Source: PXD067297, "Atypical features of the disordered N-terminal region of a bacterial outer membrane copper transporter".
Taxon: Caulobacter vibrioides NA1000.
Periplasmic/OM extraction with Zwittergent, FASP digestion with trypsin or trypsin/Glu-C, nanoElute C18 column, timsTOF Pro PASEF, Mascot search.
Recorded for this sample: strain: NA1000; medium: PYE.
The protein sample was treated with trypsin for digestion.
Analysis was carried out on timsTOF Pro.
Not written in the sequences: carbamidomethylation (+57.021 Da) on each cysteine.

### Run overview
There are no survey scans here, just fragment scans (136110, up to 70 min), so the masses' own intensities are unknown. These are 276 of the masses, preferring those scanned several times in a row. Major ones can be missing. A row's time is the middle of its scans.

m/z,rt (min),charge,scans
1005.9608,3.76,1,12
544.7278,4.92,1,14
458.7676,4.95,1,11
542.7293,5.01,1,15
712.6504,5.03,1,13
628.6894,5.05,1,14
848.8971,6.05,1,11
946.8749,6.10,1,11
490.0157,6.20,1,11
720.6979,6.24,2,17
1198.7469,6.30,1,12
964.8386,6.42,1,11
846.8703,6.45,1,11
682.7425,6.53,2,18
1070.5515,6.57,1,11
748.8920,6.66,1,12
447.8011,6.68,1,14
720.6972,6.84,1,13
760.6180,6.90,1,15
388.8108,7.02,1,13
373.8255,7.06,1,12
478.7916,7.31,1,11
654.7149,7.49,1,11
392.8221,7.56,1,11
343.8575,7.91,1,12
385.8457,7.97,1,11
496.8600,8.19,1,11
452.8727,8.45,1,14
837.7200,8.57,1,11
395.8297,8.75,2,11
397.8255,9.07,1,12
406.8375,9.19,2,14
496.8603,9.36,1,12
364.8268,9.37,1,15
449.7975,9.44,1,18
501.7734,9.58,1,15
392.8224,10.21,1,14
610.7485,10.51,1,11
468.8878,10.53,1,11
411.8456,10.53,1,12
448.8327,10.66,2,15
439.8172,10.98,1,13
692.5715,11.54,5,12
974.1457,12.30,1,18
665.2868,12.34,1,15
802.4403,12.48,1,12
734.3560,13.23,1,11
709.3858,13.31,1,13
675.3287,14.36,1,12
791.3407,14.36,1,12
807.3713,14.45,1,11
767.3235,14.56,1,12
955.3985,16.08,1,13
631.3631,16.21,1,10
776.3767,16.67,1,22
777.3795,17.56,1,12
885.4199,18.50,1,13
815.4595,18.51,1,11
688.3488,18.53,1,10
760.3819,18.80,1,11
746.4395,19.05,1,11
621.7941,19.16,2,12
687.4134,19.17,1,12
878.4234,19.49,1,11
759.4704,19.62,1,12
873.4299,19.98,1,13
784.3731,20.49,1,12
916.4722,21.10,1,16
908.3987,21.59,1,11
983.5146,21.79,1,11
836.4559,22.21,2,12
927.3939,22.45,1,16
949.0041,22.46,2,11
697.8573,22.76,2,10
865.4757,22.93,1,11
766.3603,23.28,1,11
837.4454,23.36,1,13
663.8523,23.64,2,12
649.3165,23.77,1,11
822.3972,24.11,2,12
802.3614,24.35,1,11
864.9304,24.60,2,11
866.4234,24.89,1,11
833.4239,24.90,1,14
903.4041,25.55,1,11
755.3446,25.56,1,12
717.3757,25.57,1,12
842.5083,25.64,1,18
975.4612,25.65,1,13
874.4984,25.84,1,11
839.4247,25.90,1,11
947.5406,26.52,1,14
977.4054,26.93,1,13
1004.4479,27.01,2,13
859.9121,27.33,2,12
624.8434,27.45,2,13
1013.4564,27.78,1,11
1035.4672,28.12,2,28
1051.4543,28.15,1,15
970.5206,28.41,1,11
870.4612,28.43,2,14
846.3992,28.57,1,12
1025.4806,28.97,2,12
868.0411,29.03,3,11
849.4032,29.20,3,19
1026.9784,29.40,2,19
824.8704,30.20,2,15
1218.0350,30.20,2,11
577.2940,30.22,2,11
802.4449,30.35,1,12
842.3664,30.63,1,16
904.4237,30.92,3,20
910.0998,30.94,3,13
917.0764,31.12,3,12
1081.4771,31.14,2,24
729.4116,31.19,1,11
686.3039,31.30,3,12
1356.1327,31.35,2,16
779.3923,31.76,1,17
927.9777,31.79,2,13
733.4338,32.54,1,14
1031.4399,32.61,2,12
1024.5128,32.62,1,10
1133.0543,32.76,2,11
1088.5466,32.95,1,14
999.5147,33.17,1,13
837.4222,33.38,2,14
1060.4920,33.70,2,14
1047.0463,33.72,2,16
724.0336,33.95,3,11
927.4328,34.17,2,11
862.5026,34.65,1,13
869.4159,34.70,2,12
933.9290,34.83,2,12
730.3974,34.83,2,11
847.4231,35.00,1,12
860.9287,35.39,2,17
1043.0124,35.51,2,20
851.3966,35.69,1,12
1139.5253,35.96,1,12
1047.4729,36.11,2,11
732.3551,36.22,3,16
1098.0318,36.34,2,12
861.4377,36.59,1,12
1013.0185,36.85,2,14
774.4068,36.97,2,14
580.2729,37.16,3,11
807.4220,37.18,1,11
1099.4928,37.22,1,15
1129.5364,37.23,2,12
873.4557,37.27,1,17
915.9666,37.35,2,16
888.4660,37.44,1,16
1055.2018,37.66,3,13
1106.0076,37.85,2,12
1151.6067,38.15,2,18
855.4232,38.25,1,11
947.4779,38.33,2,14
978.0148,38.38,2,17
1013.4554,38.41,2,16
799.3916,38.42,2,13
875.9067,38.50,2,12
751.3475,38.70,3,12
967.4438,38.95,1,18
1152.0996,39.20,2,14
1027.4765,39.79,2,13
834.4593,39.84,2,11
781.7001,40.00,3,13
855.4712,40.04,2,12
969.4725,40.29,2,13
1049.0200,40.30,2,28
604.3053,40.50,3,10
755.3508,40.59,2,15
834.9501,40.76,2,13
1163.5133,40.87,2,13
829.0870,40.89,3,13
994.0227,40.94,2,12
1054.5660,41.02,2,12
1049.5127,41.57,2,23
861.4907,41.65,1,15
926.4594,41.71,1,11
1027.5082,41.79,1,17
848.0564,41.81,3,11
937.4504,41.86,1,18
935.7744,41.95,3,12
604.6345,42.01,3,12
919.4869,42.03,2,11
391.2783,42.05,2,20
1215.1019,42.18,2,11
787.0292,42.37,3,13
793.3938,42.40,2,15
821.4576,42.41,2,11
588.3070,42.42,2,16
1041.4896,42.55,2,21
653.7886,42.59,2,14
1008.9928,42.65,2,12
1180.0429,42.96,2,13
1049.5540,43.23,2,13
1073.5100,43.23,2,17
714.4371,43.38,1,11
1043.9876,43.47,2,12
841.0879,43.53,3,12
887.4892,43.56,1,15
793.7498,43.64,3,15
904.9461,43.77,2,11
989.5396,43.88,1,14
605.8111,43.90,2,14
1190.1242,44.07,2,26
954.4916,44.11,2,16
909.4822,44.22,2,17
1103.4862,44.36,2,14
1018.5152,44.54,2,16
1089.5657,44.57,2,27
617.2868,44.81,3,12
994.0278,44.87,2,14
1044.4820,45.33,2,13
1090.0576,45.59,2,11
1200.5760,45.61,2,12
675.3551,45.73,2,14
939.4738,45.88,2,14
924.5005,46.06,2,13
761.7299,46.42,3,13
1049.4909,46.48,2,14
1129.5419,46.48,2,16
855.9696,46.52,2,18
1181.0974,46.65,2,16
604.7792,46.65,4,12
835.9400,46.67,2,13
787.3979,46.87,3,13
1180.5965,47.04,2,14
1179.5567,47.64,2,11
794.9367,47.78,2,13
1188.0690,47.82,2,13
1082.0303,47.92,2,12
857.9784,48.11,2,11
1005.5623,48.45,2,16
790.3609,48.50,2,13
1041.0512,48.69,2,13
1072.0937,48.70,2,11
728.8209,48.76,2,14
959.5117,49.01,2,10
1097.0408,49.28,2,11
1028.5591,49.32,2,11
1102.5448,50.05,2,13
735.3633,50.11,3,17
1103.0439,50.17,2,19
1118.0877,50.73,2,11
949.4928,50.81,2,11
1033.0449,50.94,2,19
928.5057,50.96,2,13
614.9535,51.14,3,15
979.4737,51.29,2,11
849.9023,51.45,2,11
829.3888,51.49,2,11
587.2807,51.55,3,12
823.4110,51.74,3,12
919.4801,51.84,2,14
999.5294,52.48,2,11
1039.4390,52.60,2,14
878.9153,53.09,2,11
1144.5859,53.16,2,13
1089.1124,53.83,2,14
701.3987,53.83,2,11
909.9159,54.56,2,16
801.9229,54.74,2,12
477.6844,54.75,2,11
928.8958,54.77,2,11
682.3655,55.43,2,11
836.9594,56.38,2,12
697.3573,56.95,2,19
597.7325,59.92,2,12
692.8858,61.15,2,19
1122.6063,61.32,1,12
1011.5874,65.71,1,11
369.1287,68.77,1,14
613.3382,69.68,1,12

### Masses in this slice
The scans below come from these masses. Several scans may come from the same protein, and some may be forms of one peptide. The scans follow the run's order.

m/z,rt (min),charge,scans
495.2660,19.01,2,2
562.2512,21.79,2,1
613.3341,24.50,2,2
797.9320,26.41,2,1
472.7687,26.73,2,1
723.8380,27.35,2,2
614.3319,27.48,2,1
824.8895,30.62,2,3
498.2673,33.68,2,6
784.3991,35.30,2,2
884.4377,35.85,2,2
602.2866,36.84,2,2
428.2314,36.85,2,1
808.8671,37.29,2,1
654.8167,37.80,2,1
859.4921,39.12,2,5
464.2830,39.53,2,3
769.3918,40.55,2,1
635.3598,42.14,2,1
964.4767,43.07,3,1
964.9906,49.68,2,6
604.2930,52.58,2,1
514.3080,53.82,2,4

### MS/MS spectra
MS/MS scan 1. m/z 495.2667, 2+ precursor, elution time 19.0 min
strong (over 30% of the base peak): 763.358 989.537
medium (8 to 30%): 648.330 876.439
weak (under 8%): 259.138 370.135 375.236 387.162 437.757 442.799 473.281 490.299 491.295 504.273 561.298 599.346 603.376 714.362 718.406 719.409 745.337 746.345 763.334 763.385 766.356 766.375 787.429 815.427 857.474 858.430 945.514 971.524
Leading candidate: IIDSGEVTR
Certainty: tentative, 50%
Other candidates: LIDSGEVTR [tentative, 50%]
Source protein: Membrane-bound lytic murein transglycosylase B (CCNA_03431, A0A0H3CBK3)
Explained peaks (best match): y7 763.358 | y6 648.330 | y8 876.439 | y5 561.298 | y7-NH3 746.345 | y7-H2O 745.337 | b7 714.362 | y4 504.273 | b8 815.427 | y3 375.236 | y8-H2O 858.430 | y2-NH3 259.138

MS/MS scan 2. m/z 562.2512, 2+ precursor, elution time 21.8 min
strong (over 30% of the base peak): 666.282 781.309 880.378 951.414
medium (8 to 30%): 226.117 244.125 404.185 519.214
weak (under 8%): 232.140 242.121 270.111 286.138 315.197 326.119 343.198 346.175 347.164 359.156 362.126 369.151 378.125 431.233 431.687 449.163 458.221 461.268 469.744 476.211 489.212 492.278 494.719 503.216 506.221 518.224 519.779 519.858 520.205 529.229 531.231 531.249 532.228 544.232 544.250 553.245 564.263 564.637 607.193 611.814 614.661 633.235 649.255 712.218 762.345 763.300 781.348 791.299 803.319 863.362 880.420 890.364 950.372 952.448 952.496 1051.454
Leading candidate: ATAVDFDGDGR
Certainty: confident, 99%
Source protein: Membrane-bound lytic murein transglycosylase B (CCNA_03431, A0A0H3CBK3)
Explained peaks: y7 781.309 | y6 666.282 | y8 880.378 | y9 951.414 | y4 404.185 | y5 519.214 | b3-H2O 226.117 | y2 232.140 | y7-H2O 763.300 | b4 343.198 | y3 347.164 | b5 458.221 | int. AVD 286.138 | p-H2O++ 553.245 | y9++ 476.211 | y8-H2O++ 431.687 | y6-NH3 649.255 | y10-NH3++ 518.224

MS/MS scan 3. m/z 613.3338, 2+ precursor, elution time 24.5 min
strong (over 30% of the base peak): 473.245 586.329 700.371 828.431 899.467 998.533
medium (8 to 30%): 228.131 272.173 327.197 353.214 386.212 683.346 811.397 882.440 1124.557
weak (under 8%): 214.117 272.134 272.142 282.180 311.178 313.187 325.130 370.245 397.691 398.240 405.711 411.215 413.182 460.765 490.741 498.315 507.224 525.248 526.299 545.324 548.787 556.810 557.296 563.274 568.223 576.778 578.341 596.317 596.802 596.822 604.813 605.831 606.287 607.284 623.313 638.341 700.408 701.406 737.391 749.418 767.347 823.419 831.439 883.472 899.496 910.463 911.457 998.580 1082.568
Leading candidate: LNVAQNLSNPR
Certainty: confident, 99%
Source protein: dTDP-glucose 4,6-dehydratase (CCNA_01204, A0A0H3C7D3)
Explained peaks: y8 899.467 | y6 700.371 | y7 828.431 | y4 473.245 | y9 998.533 | y5 586.329 | b3 327.197 | y3 386.212 | b2 228.131 | y7-NH3 811.397 | y2 272.173 | y8-NH3 882.440 | y6-NH3 683.346 | b4 398.240 | b5 526.299 | a4 370.245 | y7-H2O++ 405.711 | p-NH3++ 604.813 | b6-NH3 623.313 | int. NV 214.117 | b8-NH3 823.419

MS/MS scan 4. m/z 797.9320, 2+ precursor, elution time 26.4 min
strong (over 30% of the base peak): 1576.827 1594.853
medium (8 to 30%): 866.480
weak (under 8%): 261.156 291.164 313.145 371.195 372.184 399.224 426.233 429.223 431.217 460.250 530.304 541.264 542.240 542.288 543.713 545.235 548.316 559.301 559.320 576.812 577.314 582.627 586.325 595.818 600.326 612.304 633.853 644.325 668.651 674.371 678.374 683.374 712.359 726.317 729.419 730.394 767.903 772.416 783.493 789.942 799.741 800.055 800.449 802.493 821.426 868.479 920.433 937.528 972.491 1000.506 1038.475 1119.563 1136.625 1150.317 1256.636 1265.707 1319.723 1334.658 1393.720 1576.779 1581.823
Leading candidate: QTTIDVAHAVVAQGGK
Certainty: fairly confident, 90%
Source protein: Glycosyltransferase (CCNA_01104, A0A0H3C8N1)
Explained peaks: p 1594.853 | y9 866.480 | y10 937.528 | y5 460.250 | b3-H2O 313.145 | b7-NH3 712.359 | b11-H2O++ 559.301 | b5-H2O 541.264 | y4-NH3 372.184 | y14++ 683.374 | b9-NH3 920.433 | y6-NH3 542.288 | y14-H2O++ 674.371 | b5-NH3 542.240 | y3 261.156 | y8 729.419 | b4-H2O 426.233 | y6 559.320

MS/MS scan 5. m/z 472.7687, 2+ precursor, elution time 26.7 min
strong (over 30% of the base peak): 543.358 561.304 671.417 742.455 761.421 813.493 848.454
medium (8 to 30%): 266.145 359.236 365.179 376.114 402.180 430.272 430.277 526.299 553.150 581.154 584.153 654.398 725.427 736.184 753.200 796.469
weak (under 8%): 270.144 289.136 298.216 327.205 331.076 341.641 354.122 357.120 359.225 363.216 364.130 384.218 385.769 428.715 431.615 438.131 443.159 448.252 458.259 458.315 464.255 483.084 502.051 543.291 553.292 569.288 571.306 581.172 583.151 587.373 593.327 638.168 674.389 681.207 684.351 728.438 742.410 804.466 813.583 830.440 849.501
Leading candidate: MAAQIALAR
Certainty: confident, 99%
Source protein: Membrane-bound lytic murein transglycosylase B (CCNA_03431, A0A0H3CBK3)
Explained peaks: y5 543.358 | y6 671.417 | y7 742.455 | y8 813.493 | y6-NH3 654.398 | y4 430.277 | y7-NH3 725.427 | y3 359.236 | b4 402.180 | y8-NH3 796.469 | p-NH3++ 464.255 | y7-NH3++ 363.216

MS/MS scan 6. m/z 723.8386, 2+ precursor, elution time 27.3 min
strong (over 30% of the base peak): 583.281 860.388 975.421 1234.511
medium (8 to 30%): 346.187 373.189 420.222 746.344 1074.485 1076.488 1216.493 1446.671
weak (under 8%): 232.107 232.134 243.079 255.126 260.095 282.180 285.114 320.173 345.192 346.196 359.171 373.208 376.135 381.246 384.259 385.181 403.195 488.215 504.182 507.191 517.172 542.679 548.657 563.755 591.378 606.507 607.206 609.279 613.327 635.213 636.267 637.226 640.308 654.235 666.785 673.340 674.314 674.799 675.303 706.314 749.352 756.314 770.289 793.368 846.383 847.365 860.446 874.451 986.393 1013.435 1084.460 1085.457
Leading candidate: VLCVDNYYTGSR
Certainty: confident, 99%
Source protein: dTDP-glucose 4,6-dehydratase (CCNA_01204, A0A0H3C7D3)
Explained peaks: y10 1234.511 | y8 975.421 | y7 860.388 | y5 583.281 | b3 373.189 | y6 746.344 | y10-H2O 1216.493 | p 1446.671 | y4 420.222 | y9 1074.485 | y4-NH3 403.195 | b7-H2O 846.383 | y11++ 674.314 | b7-NH3 847.365 | y8++ 488.215 | a3 345.192

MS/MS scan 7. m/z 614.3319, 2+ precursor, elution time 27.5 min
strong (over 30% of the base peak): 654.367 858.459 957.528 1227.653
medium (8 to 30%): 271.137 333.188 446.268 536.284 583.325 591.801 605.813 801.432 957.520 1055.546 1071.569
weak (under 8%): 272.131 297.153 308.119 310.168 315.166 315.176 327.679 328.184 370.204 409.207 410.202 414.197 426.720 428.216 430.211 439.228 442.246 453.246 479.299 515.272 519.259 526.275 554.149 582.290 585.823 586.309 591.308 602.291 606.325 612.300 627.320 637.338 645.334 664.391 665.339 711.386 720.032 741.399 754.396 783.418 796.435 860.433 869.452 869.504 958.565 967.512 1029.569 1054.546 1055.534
Leading candidate: GVNVGFAHIASR
Certainty: confident, 99%
Source protein: Diaminopimelate epimerase (dapF, B8GVW2)
Explained peaks: y8 858.459 | p 1227.653 | y9 957.528 | y6 654.367 | y10++ 536.284 | y7 801.432 | y4 446.268 | b3 271.137 | p-NH3++ 605.813 | y10 1071.569 | y5 583.325 | y3 333.188 | y3-H2O 315.176 | b5-NH3 410.202 | y11++ 585.823 | y10-NH3 1054.546 | b4 370.204 | b7 645.334 | y7-H2O 783.418 | b7-H2O 627.320 | y6-NH3 637.338

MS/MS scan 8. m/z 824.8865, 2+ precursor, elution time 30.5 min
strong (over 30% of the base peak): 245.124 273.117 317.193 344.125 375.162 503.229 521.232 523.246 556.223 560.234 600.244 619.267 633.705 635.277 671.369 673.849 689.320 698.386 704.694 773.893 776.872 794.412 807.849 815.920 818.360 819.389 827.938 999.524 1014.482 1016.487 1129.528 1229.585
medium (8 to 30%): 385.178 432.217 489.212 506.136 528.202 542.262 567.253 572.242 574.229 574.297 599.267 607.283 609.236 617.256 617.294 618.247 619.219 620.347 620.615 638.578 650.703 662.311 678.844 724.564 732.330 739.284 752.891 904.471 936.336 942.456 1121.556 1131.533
Leading candidate: SGQFTNPVQ[Deamidated]DAADAAR
Certainty: confident, 99%
Source protein: Sec-independent protein translocase protein TatB (tatB, B8GX56)
Explained peaks: b5 521.232 | y10 1014.482 | y7 689.320 | b5-H2O 503.229 | y8 818.360 | a3 245.124 | b3 273.117 | b6 635.277 | y12 1229.585 | y3 317.193 | y4 432.217 | b6-H2O 617.256 | y6 574.297 | b7 732.330 | a6 607.283 | b6-NH3 618.247

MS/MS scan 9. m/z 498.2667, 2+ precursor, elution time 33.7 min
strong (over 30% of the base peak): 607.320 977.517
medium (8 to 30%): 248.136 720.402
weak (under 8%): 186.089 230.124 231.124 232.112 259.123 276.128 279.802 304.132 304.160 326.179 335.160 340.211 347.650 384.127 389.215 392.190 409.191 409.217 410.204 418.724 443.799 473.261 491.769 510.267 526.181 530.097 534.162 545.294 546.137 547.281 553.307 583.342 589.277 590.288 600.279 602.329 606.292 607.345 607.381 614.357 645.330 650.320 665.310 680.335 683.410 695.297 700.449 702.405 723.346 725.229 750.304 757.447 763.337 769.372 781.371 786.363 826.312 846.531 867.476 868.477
Leading candidate: QFIPTSFR
Certainty: confident, 99%
Source protein: Membrane-bound lytic murein transglycosylase B (CCNA_03431, A0A0H3CBK3)
Explained peaks: y5 607.320 | y6 720.402 | a2 248.136 | y4 510.267 | b3 389.215 | y5-NH3 590.288 | y5++ 304.160 | y3-NH3 392.190 | y3 409.217 | y7 867.476 | y6-H2O 702.405

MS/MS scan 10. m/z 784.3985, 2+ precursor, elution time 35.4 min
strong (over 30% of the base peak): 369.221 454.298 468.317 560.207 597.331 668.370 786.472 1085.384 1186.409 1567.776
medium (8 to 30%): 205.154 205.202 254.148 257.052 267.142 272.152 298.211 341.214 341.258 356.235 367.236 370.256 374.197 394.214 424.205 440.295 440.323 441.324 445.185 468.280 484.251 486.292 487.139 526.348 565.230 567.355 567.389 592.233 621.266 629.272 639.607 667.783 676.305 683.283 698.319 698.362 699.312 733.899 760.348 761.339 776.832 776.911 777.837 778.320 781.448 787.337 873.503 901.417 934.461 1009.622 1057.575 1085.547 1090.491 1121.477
Leading candidate: GGIGCDQVIAIDPPR
Certainty: confident, 99%
Source protein: Diaminopimelate epimerase (dapF, B8GVW2)
Explained peaks: p 1567.776 | y3 369.221 | y6 668.370 | b6 560.207 | y5 597.331 | b8 787.337 | y7 781.448 | b4-H2O 267.142 | y4 484.251 | b5 445.185

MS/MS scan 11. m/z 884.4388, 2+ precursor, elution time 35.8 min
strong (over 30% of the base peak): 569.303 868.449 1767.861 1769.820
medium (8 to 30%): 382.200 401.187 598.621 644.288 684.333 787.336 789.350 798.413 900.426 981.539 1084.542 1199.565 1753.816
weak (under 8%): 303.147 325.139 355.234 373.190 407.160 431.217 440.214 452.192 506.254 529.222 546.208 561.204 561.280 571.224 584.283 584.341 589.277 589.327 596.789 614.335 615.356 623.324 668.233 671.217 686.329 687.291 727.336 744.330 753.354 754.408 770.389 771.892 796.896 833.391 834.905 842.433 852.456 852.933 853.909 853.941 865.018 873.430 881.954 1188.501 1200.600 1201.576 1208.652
Compared with scan 10, the neutral mass is about 200.08 Da heavier. The peaks in common include that scan's b8. Shifted by that mass: that scan's y3 to 569.303 (y5 here), y4 to 684.333 (y6 here), y6 to 868.449 (y8 here), y7 to 981.539 (y9 here).
Leading candidate: GGIGCDQVIAIDPPRAE
Certainty: fairly confident, 85%
Source protein: Diaminopimelate epimerase (dapF, B8GVW2)
Explained peaks: y5 569.303 | p 1767.861 | y8 868.449 | y6 684.333 | b11 1084.542 | b9 900.426 | b8 787.336 | y9 981.539 | b12 1199.565 | y11 1208.652

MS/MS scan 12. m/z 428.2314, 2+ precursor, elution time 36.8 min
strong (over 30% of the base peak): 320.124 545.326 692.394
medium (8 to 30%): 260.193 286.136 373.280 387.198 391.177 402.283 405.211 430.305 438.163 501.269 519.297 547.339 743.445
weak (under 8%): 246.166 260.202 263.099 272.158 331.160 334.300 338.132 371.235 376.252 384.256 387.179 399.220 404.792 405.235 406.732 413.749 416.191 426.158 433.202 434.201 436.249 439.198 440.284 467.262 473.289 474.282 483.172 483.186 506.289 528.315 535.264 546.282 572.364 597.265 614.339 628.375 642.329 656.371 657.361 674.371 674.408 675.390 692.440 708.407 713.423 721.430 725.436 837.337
Leading candidate: YFDGLLK
Certainty: confident, 98%
Source protein: dTDP-glucose 4,6-dehydratase (CCNA_01204, A0A0H3C7D3)
Explained peaks: y6 692.394 | y5 545.326 | int. FDG 320.124 | int. DGL 286.136 | y2 260.193 | y4 430.305 | y3 373.280 | int. DGLL 399.220 | b4 483.186 | b3 426.158

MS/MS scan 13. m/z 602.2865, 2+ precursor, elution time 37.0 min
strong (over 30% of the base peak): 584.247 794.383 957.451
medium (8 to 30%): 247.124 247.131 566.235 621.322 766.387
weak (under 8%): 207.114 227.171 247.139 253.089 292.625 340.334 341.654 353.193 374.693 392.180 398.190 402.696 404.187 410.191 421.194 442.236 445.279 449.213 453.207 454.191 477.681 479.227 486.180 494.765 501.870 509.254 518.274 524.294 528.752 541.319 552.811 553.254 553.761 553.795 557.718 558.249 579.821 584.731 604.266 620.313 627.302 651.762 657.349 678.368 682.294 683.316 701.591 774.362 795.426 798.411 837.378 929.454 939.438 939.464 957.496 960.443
Leading candidate: HDVTMPLYVE
Certainty: confident, 98%
Source protein: dTDP-glucose 4,6-dehydratase (CCNA_01204, A0A0H3C7D3)
Explained peaks: b7 794.383 | b5 584.247 | b8 957.451 | b5-H2O 566.235 | y2 247.131 | a7 766.387 | a8 929.454 | b2 253.089 | b4 453.207 | b8-H2O 939.438 | b8++ 479.227 | y3 410.191 | y3-H2O 392.180 | b5++ 292.625

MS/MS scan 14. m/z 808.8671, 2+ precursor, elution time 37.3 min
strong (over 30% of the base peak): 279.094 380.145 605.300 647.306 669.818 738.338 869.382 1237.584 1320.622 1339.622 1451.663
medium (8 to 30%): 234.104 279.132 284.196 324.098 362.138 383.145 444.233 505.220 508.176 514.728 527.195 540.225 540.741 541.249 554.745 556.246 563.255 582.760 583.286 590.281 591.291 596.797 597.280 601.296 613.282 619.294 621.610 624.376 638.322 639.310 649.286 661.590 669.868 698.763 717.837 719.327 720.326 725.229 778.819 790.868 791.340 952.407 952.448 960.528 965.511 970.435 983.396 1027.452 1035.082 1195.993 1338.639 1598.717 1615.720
Leading candidate: ESDGHVIMTGPITME
Certainty: fairly confident, 90%
Source protein: Diaminopimelate epimerase (dapF, B8GVW2)
Explained peaks: b13-H2O 1320.622 | b13++ 669.818 | y3 380.145 | b12 1237.584 | b14-H2O 1451.663 | y6 647.306 | b8 869.382 | b7 738.338 | b12++ 619.294 | b9 970.435 | b10-H2O++ 505.220 | b10 1027.452 | y5 590.281 | b9-H2O 952.407 | y3-H2O 362.138 | b13 1338.639 | b7-H2O 720.326 | b5-H2O 508.176

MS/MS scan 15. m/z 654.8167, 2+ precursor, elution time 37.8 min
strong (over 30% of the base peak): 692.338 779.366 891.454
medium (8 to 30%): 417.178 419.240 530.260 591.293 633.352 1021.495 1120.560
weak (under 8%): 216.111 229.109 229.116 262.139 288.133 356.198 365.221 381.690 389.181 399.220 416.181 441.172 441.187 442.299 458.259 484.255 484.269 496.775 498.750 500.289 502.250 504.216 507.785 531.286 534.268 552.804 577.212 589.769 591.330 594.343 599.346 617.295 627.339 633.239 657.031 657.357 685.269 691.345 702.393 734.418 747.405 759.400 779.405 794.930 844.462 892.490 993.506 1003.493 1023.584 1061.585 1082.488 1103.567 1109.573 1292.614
Leading candidate: unidentified

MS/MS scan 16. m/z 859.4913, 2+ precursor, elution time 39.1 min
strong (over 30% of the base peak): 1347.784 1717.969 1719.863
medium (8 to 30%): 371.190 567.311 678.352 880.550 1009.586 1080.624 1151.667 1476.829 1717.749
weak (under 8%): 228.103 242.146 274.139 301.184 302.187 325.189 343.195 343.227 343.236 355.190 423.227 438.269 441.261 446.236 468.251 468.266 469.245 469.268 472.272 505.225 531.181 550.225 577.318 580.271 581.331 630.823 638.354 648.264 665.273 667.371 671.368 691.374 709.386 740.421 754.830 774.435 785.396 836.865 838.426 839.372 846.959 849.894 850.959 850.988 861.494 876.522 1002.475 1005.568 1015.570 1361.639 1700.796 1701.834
Leading candidate: AVAEPVAAEPVLVEPVK
Certainty: confident, 99%
Source protein: Sec-independent protein translocase protein TatB (tatB, B8GX56)
Explained peaks: y13 1347.784 | p 1717.969 | y8 880.550 | y10 1080.624 | y11 1151.667 | b4 371.190 | y14 1476.829 | b6 567.311 | y9 1009.586 | b8 709.386 | b9 838.426 | y4 472.272 | b7 638.354 | y15++ 774.435 | b5 468.251 | b3 242.146 | y3 343.236 | p-NH3++ 850.988 | b8-H2O 691.374 | a4 343.195

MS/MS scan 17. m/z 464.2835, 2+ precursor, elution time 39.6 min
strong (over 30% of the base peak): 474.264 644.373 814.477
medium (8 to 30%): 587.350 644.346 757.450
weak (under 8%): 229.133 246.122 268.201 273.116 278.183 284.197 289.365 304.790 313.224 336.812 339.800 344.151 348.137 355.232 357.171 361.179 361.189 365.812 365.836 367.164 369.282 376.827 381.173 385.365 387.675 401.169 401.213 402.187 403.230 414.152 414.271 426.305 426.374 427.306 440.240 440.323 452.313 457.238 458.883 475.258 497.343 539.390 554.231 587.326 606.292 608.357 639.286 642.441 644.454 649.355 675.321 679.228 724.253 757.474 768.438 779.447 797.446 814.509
Leading candidate: LGIGLLADR
Certainty: confident, 99%
Source protein: Membrane-bound lytic murein transglycosylase B (CCNA_03431, A0A0H3CBK3)
Explained peaks: y6 644.373 | y8 814.477 | y4 474.264 | y5 587.350 | y7 757.450 | y2-NH3 273.116 | b3 284.197 | y8-NH3 797.446 | y3 361.179 | y3-NH3 344.151 | y4-NH3 457.238 | int. GLLA 355.232

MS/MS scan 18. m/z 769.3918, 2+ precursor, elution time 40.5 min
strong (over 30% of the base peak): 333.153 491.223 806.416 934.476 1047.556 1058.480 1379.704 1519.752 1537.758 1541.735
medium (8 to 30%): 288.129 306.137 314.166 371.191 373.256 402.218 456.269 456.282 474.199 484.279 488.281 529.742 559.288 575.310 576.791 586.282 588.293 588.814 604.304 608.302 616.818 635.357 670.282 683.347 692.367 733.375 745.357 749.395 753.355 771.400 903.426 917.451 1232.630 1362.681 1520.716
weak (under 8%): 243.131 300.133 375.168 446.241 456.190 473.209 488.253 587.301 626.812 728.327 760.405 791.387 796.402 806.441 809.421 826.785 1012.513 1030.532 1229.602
Leading candidate: SAFGQLQGNFDVVR
Certainty: confident, 99%
Source protein: Membrane-bound lytic murein transglycosylase B (CCNA_03431, A0A0H3CBK3)
Explained peaks: y7 806.416 | y8 934.476 | y9 1047.556 | y12 1379.704 | int. FGQ 333.153 | b5 491.223 | y12-NH3 1362.681 | y4 488.281 | y11++ 616.818 | b3-H2O 288.129 | y3 373.256 | y11 1232.630 | b6 604.304 | y5 635.357 | y6 749.395 | y11-NH3++ 608.302 | b5-NH3 474.199 | b9 903.426 | y8-NH3 917.451 | int. FGQL 446.241 | y9-NH3 1030.532 | b5-H2O 473.209

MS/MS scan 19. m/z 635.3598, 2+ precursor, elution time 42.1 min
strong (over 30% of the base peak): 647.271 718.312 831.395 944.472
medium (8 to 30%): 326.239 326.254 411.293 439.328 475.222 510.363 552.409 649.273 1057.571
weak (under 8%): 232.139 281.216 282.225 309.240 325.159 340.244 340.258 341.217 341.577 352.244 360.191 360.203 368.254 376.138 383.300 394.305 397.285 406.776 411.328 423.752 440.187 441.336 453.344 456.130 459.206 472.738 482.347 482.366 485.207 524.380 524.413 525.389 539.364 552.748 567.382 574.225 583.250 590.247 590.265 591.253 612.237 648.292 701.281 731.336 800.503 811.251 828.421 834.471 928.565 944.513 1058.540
Leading candidate: VLLLLAGDDQGR
Certainty: confident, 99%
Source protein: Glycosyltransferase (CCNA_01104, A0A0H3C8N1)
Explained peaks: y7 718.312 | y8 831.395 | y6 647.271 | y9 944.472 | b3 326.239 | b4 439.328 | y10 1057.571 | int. LLLA 411.293 | y4 475.222 | b5 552.409 | y2 232.139 | a5 524.413 | a4 411.328 | y9++ 472.738 | y5 590.247 | int. LLLL 453.344 | int. LLL 340.258 | y3 360.203 | y7-NH3 701.281

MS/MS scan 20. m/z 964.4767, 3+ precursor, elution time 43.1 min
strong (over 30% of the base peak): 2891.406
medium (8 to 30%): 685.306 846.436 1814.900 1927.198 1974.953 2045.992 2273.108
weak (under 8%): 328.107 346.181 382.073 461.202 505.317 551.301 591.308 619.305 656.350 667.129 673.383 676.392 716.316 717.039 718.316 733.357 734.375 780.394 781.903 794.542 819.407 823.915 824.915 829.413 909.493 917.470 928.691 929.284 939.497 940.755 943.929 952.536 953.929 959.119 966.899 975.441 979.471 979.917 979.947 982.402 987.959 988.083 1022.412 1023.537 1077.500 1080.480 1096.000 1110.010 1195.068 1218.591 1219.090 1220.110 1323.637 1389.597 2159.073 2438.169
Leading candidate: VDQIYNLACPASPVHYQFDPVQTTK
Certainty: fairly confident, 90%
Source protein: dTDP-glucose 4,6-dehydratase (CCNA_01204, A0A0H3C7D3)
Explained peaks: p 2891.406 | y16 1814.900 | y17 1974.953 | y18 2045.992 | y20 2273.108 | b7 846.436 | y21++ isotope 1219.090 | y13++ 780.394 | y19 2159.073 | y6 673.383 | b5 619.305 | b7-NH3 829.413 | b8 917.470 | y21++ 1218.591 | y6-NH3 656.350 | b9 1077.500 | y14++ 823.915 | b6-NH3 716.316 | y17-NH3++ 979.471 | b6 733.357 | y17++ 987.959 | b19++ 1110.010

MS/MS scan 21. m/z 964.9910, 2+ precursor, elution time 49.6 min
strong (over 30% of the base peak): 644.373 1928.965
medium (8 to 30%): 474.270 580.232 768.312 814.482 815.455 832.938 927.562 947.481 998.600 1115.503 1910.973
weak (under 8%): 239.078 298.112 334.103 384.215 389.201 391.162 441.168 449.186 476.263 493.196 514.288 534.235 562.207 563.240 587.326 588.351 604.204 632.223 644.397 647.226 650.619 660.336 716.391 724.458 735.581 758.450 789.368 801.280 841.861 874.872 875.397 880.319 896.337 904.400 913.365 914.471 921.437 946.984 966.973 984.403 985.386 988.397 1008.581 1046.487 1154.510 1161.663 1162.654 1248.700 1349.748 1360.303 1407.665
Relative to scan 17, the neutral mass is about 1001.41 Da heavier. Recurring here: that scan's y4, y6 and y8.
Leading candidate: TYNNSTSYALGIGLLADR
Certainty: confident, 99%
Source protein: Membrane-bound lytic murein transglycosylase B (CCNA_03431, A0A0H3CBK3)
Explained peaks: p 1928.965 | y6 644.373 | y16++ 832.938 | y10 998.600 | b5 580.232 | b7 768.312 | b10 1115.503 | y8 814.482 | y9 927.562 | y4 474.270 | b9-NH3 985.386 | y11 1161.663 | y13 1349.748 | b4 493.196 | y17++ 914.471 | b11-H2O 1154.510 | b9-H2O 984.403 | b8-H2O 913.365 | y12 1248.700

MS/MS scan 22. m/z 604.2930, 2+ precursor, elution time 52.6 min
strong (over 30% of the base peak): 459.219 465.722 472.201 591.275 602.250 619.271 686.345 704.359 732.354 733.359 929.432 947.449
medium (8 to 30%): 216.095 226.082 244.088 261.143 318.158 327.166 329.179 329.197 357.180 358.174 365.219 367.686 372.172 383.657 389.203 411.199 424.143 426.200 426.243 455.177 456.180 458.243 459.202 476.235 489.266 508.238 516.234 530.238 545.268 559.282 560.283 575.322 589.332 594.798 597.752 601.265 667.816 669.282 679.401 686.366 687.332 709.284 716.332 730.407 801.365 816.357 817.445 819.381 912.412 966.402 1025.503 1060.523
Leading candidate: DQLDFLSQIE
Certainty: confident, 99%
Source protein: Membrane-bound lytic murein transglycosylase B (CCNA_03431, A0A0H3CBK3)
Explained peaks: b5 619.271 | a5 591.275 | b8 947.449 | b4 472.201 | a6 704.359 | b8-H2O 929.432 | b6 732.354 | b5-NH3 602.250 | b7 819.381 | y4 476.235 | y2 261.143 | int. LDFL 489.266 | a3 329.179 | y3 389.203 | b9 1060.523 | b5-H2O 601.265 | a2 216.095 | b2-H2O 226.082 | b7-H2O 801.365 | y4-NH3 459.202 | b3 357.180 | y3-NH3 372.172 | b4-NH3 455.177

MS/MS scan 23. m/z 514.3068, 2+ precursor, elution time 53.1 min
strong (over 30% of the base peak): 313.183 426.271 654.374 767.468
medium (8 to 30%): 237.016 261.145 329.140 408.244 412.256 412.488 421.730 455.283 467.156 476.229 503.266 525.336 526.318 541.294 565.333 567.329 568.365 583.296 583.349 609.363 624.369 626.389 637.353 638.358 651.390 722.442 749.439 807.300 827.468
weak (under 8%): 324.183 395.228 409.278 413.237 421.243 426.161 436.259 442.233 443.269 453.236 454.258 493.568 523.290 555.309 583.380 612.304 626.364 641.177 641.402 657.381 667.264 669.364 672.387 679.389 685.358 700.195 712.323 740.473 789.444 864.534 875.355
Leading candidate: QLAELVLEL
Certainty: fairly confident, 85%
Source protein: dTDP-glucose 4,6-dehydratase (CCNA_01204, A0A0H3C7D3)
Explained peaks: b3 313.183 | b6 654.374 | b7 767.468 | b6-NH3 637.353 | y4-H2O 455.283 | y5-H2O 568.365 | y2 261.145 | a6 626.389 | int. AELV 413.237 | b5 555.309 | b4 442.233

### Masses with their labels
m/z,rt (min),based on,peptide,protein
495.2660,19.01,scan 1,IIDSGEVTR (I or L uncertain),Membrane-bound lytic murein transglycosylase B (A0A0H3CBK3)
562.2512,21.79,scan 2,ATAVDFDGDGR,Membrane-bound lytic murein transglycosylase B (A0A0H3CBK3)
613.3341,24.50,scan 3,LNVAQNLSNPR,"dTDP-glucose 4,6-dehydratase (A0A0H3C7D3)"
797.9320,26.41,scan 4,QTTIDVAHAVVAQGGK,Glycosyltransferase (A0A0H3C8N1)
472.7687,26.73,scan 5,MAAQIALAR,Membrane-bound lytic murein transglycosylase B (A0A0H3CBK3)
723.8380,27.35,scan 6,VLCVDNYYTGSR,"dTDP-glucose 4,6-dehydratase (A0A0H3C7D3)"
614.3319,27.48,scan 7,GVNVGFAHIASR,dapF
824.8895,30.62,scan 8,SGQFTNPVQ[Deamidated]DAADAAR,tatB
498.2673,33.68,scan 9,QFIPTSFR,Membrane-bound lytic murein transglycosylase B (A0A0H3CBK3)
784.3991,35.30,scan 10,GGIGCDQVIAIDPPR,dapF
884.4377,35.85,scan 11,GGIGCDQVIAIDPPRAE,dapF
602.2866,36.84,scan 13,HDVTMPLYVE,"dTDP-glucose 4,6-dehydratase (A0A0H3C7D3)"
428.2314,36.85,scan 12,YFDGLLK,"dTDP-glucose 4,6-dehydratase (A0A0H3C7D3)"
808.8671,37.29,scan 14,ESDGHVIMTGPITME,dapF
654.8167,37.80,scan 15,unknown,-
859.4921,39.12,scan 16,AVAEPVAAEPVLVEPVK,tatB
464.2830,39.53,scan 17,LGIGLLADR,Membrane-bound lytic murein transglycosylase B (A0A0H3CBK3)
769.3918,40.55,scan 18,SAFGQLQGNFDVVR,Membrane-bound lytic murein transglycosylase B (A0A0H3CBK3)
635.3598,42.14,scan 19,VLLLLAGDDQGR,Glycosyltransferase (A0A0H3C8N1)
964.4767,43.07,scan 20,VDQIYNLACPASPVHYQFDPVQTTK,"dTDP-glucose 4,6-dehydratase (A0A0H3C7D3)"
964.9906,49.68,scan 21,TYNNSTSYALGIGLLADR,Membrane-bound lytic murein transglycosylase B (A0A0H3CBK3)
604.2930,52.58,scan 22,DQLDFLSQIE,Membrane-bound lytic murein transglycosylase B (A0A0H3CBK3)
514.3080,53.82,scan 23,QLAELVLEL,"dTDP-glucose 4,6-dehydratase (A0A0H3C7D3)"

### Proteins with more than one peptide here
- Scans 1, 2, 5, 9, 17, 18, 21 and 22: 8 peptides of Membrane-bound lytic murein transglycosylase B (CCNA_03431, A0A0H3CBK3). These scans cover residues 128-137, 155-168, 193-201, 216-234, 334-351 and 374-382 of its 433 residues.
- Scans 3, 6, 12, 13, 20 and 23: 6 peptides of dTDP-glucose 4,6-dehydratase (CCNA_01204, A0A0H3C7D3). These scans cover residues 30-52, 58-92, 250-258 and 307-313 of its 315 residues.
- Scans 4 and 19: 2 peptides of Glycosyltransferase (CCNA_01104, A0A0H3C8N1). These scans cover residues 24-39 and 234-245 of its 390 residues.
- Scans 7, 10, 11 and 14: 4 peptides of Diaminopimelate epimerase (dapF, B8GVW2). These scans cover residues 45-61, 198-209 and 263-277 of its 288 residues.
- Scans 8 and 16: 2 peptides of Sec-independent protein translocase protein TatB (tatB, B8GX56). These scans cover residues 72-87 and 144-160 of its 200 residues.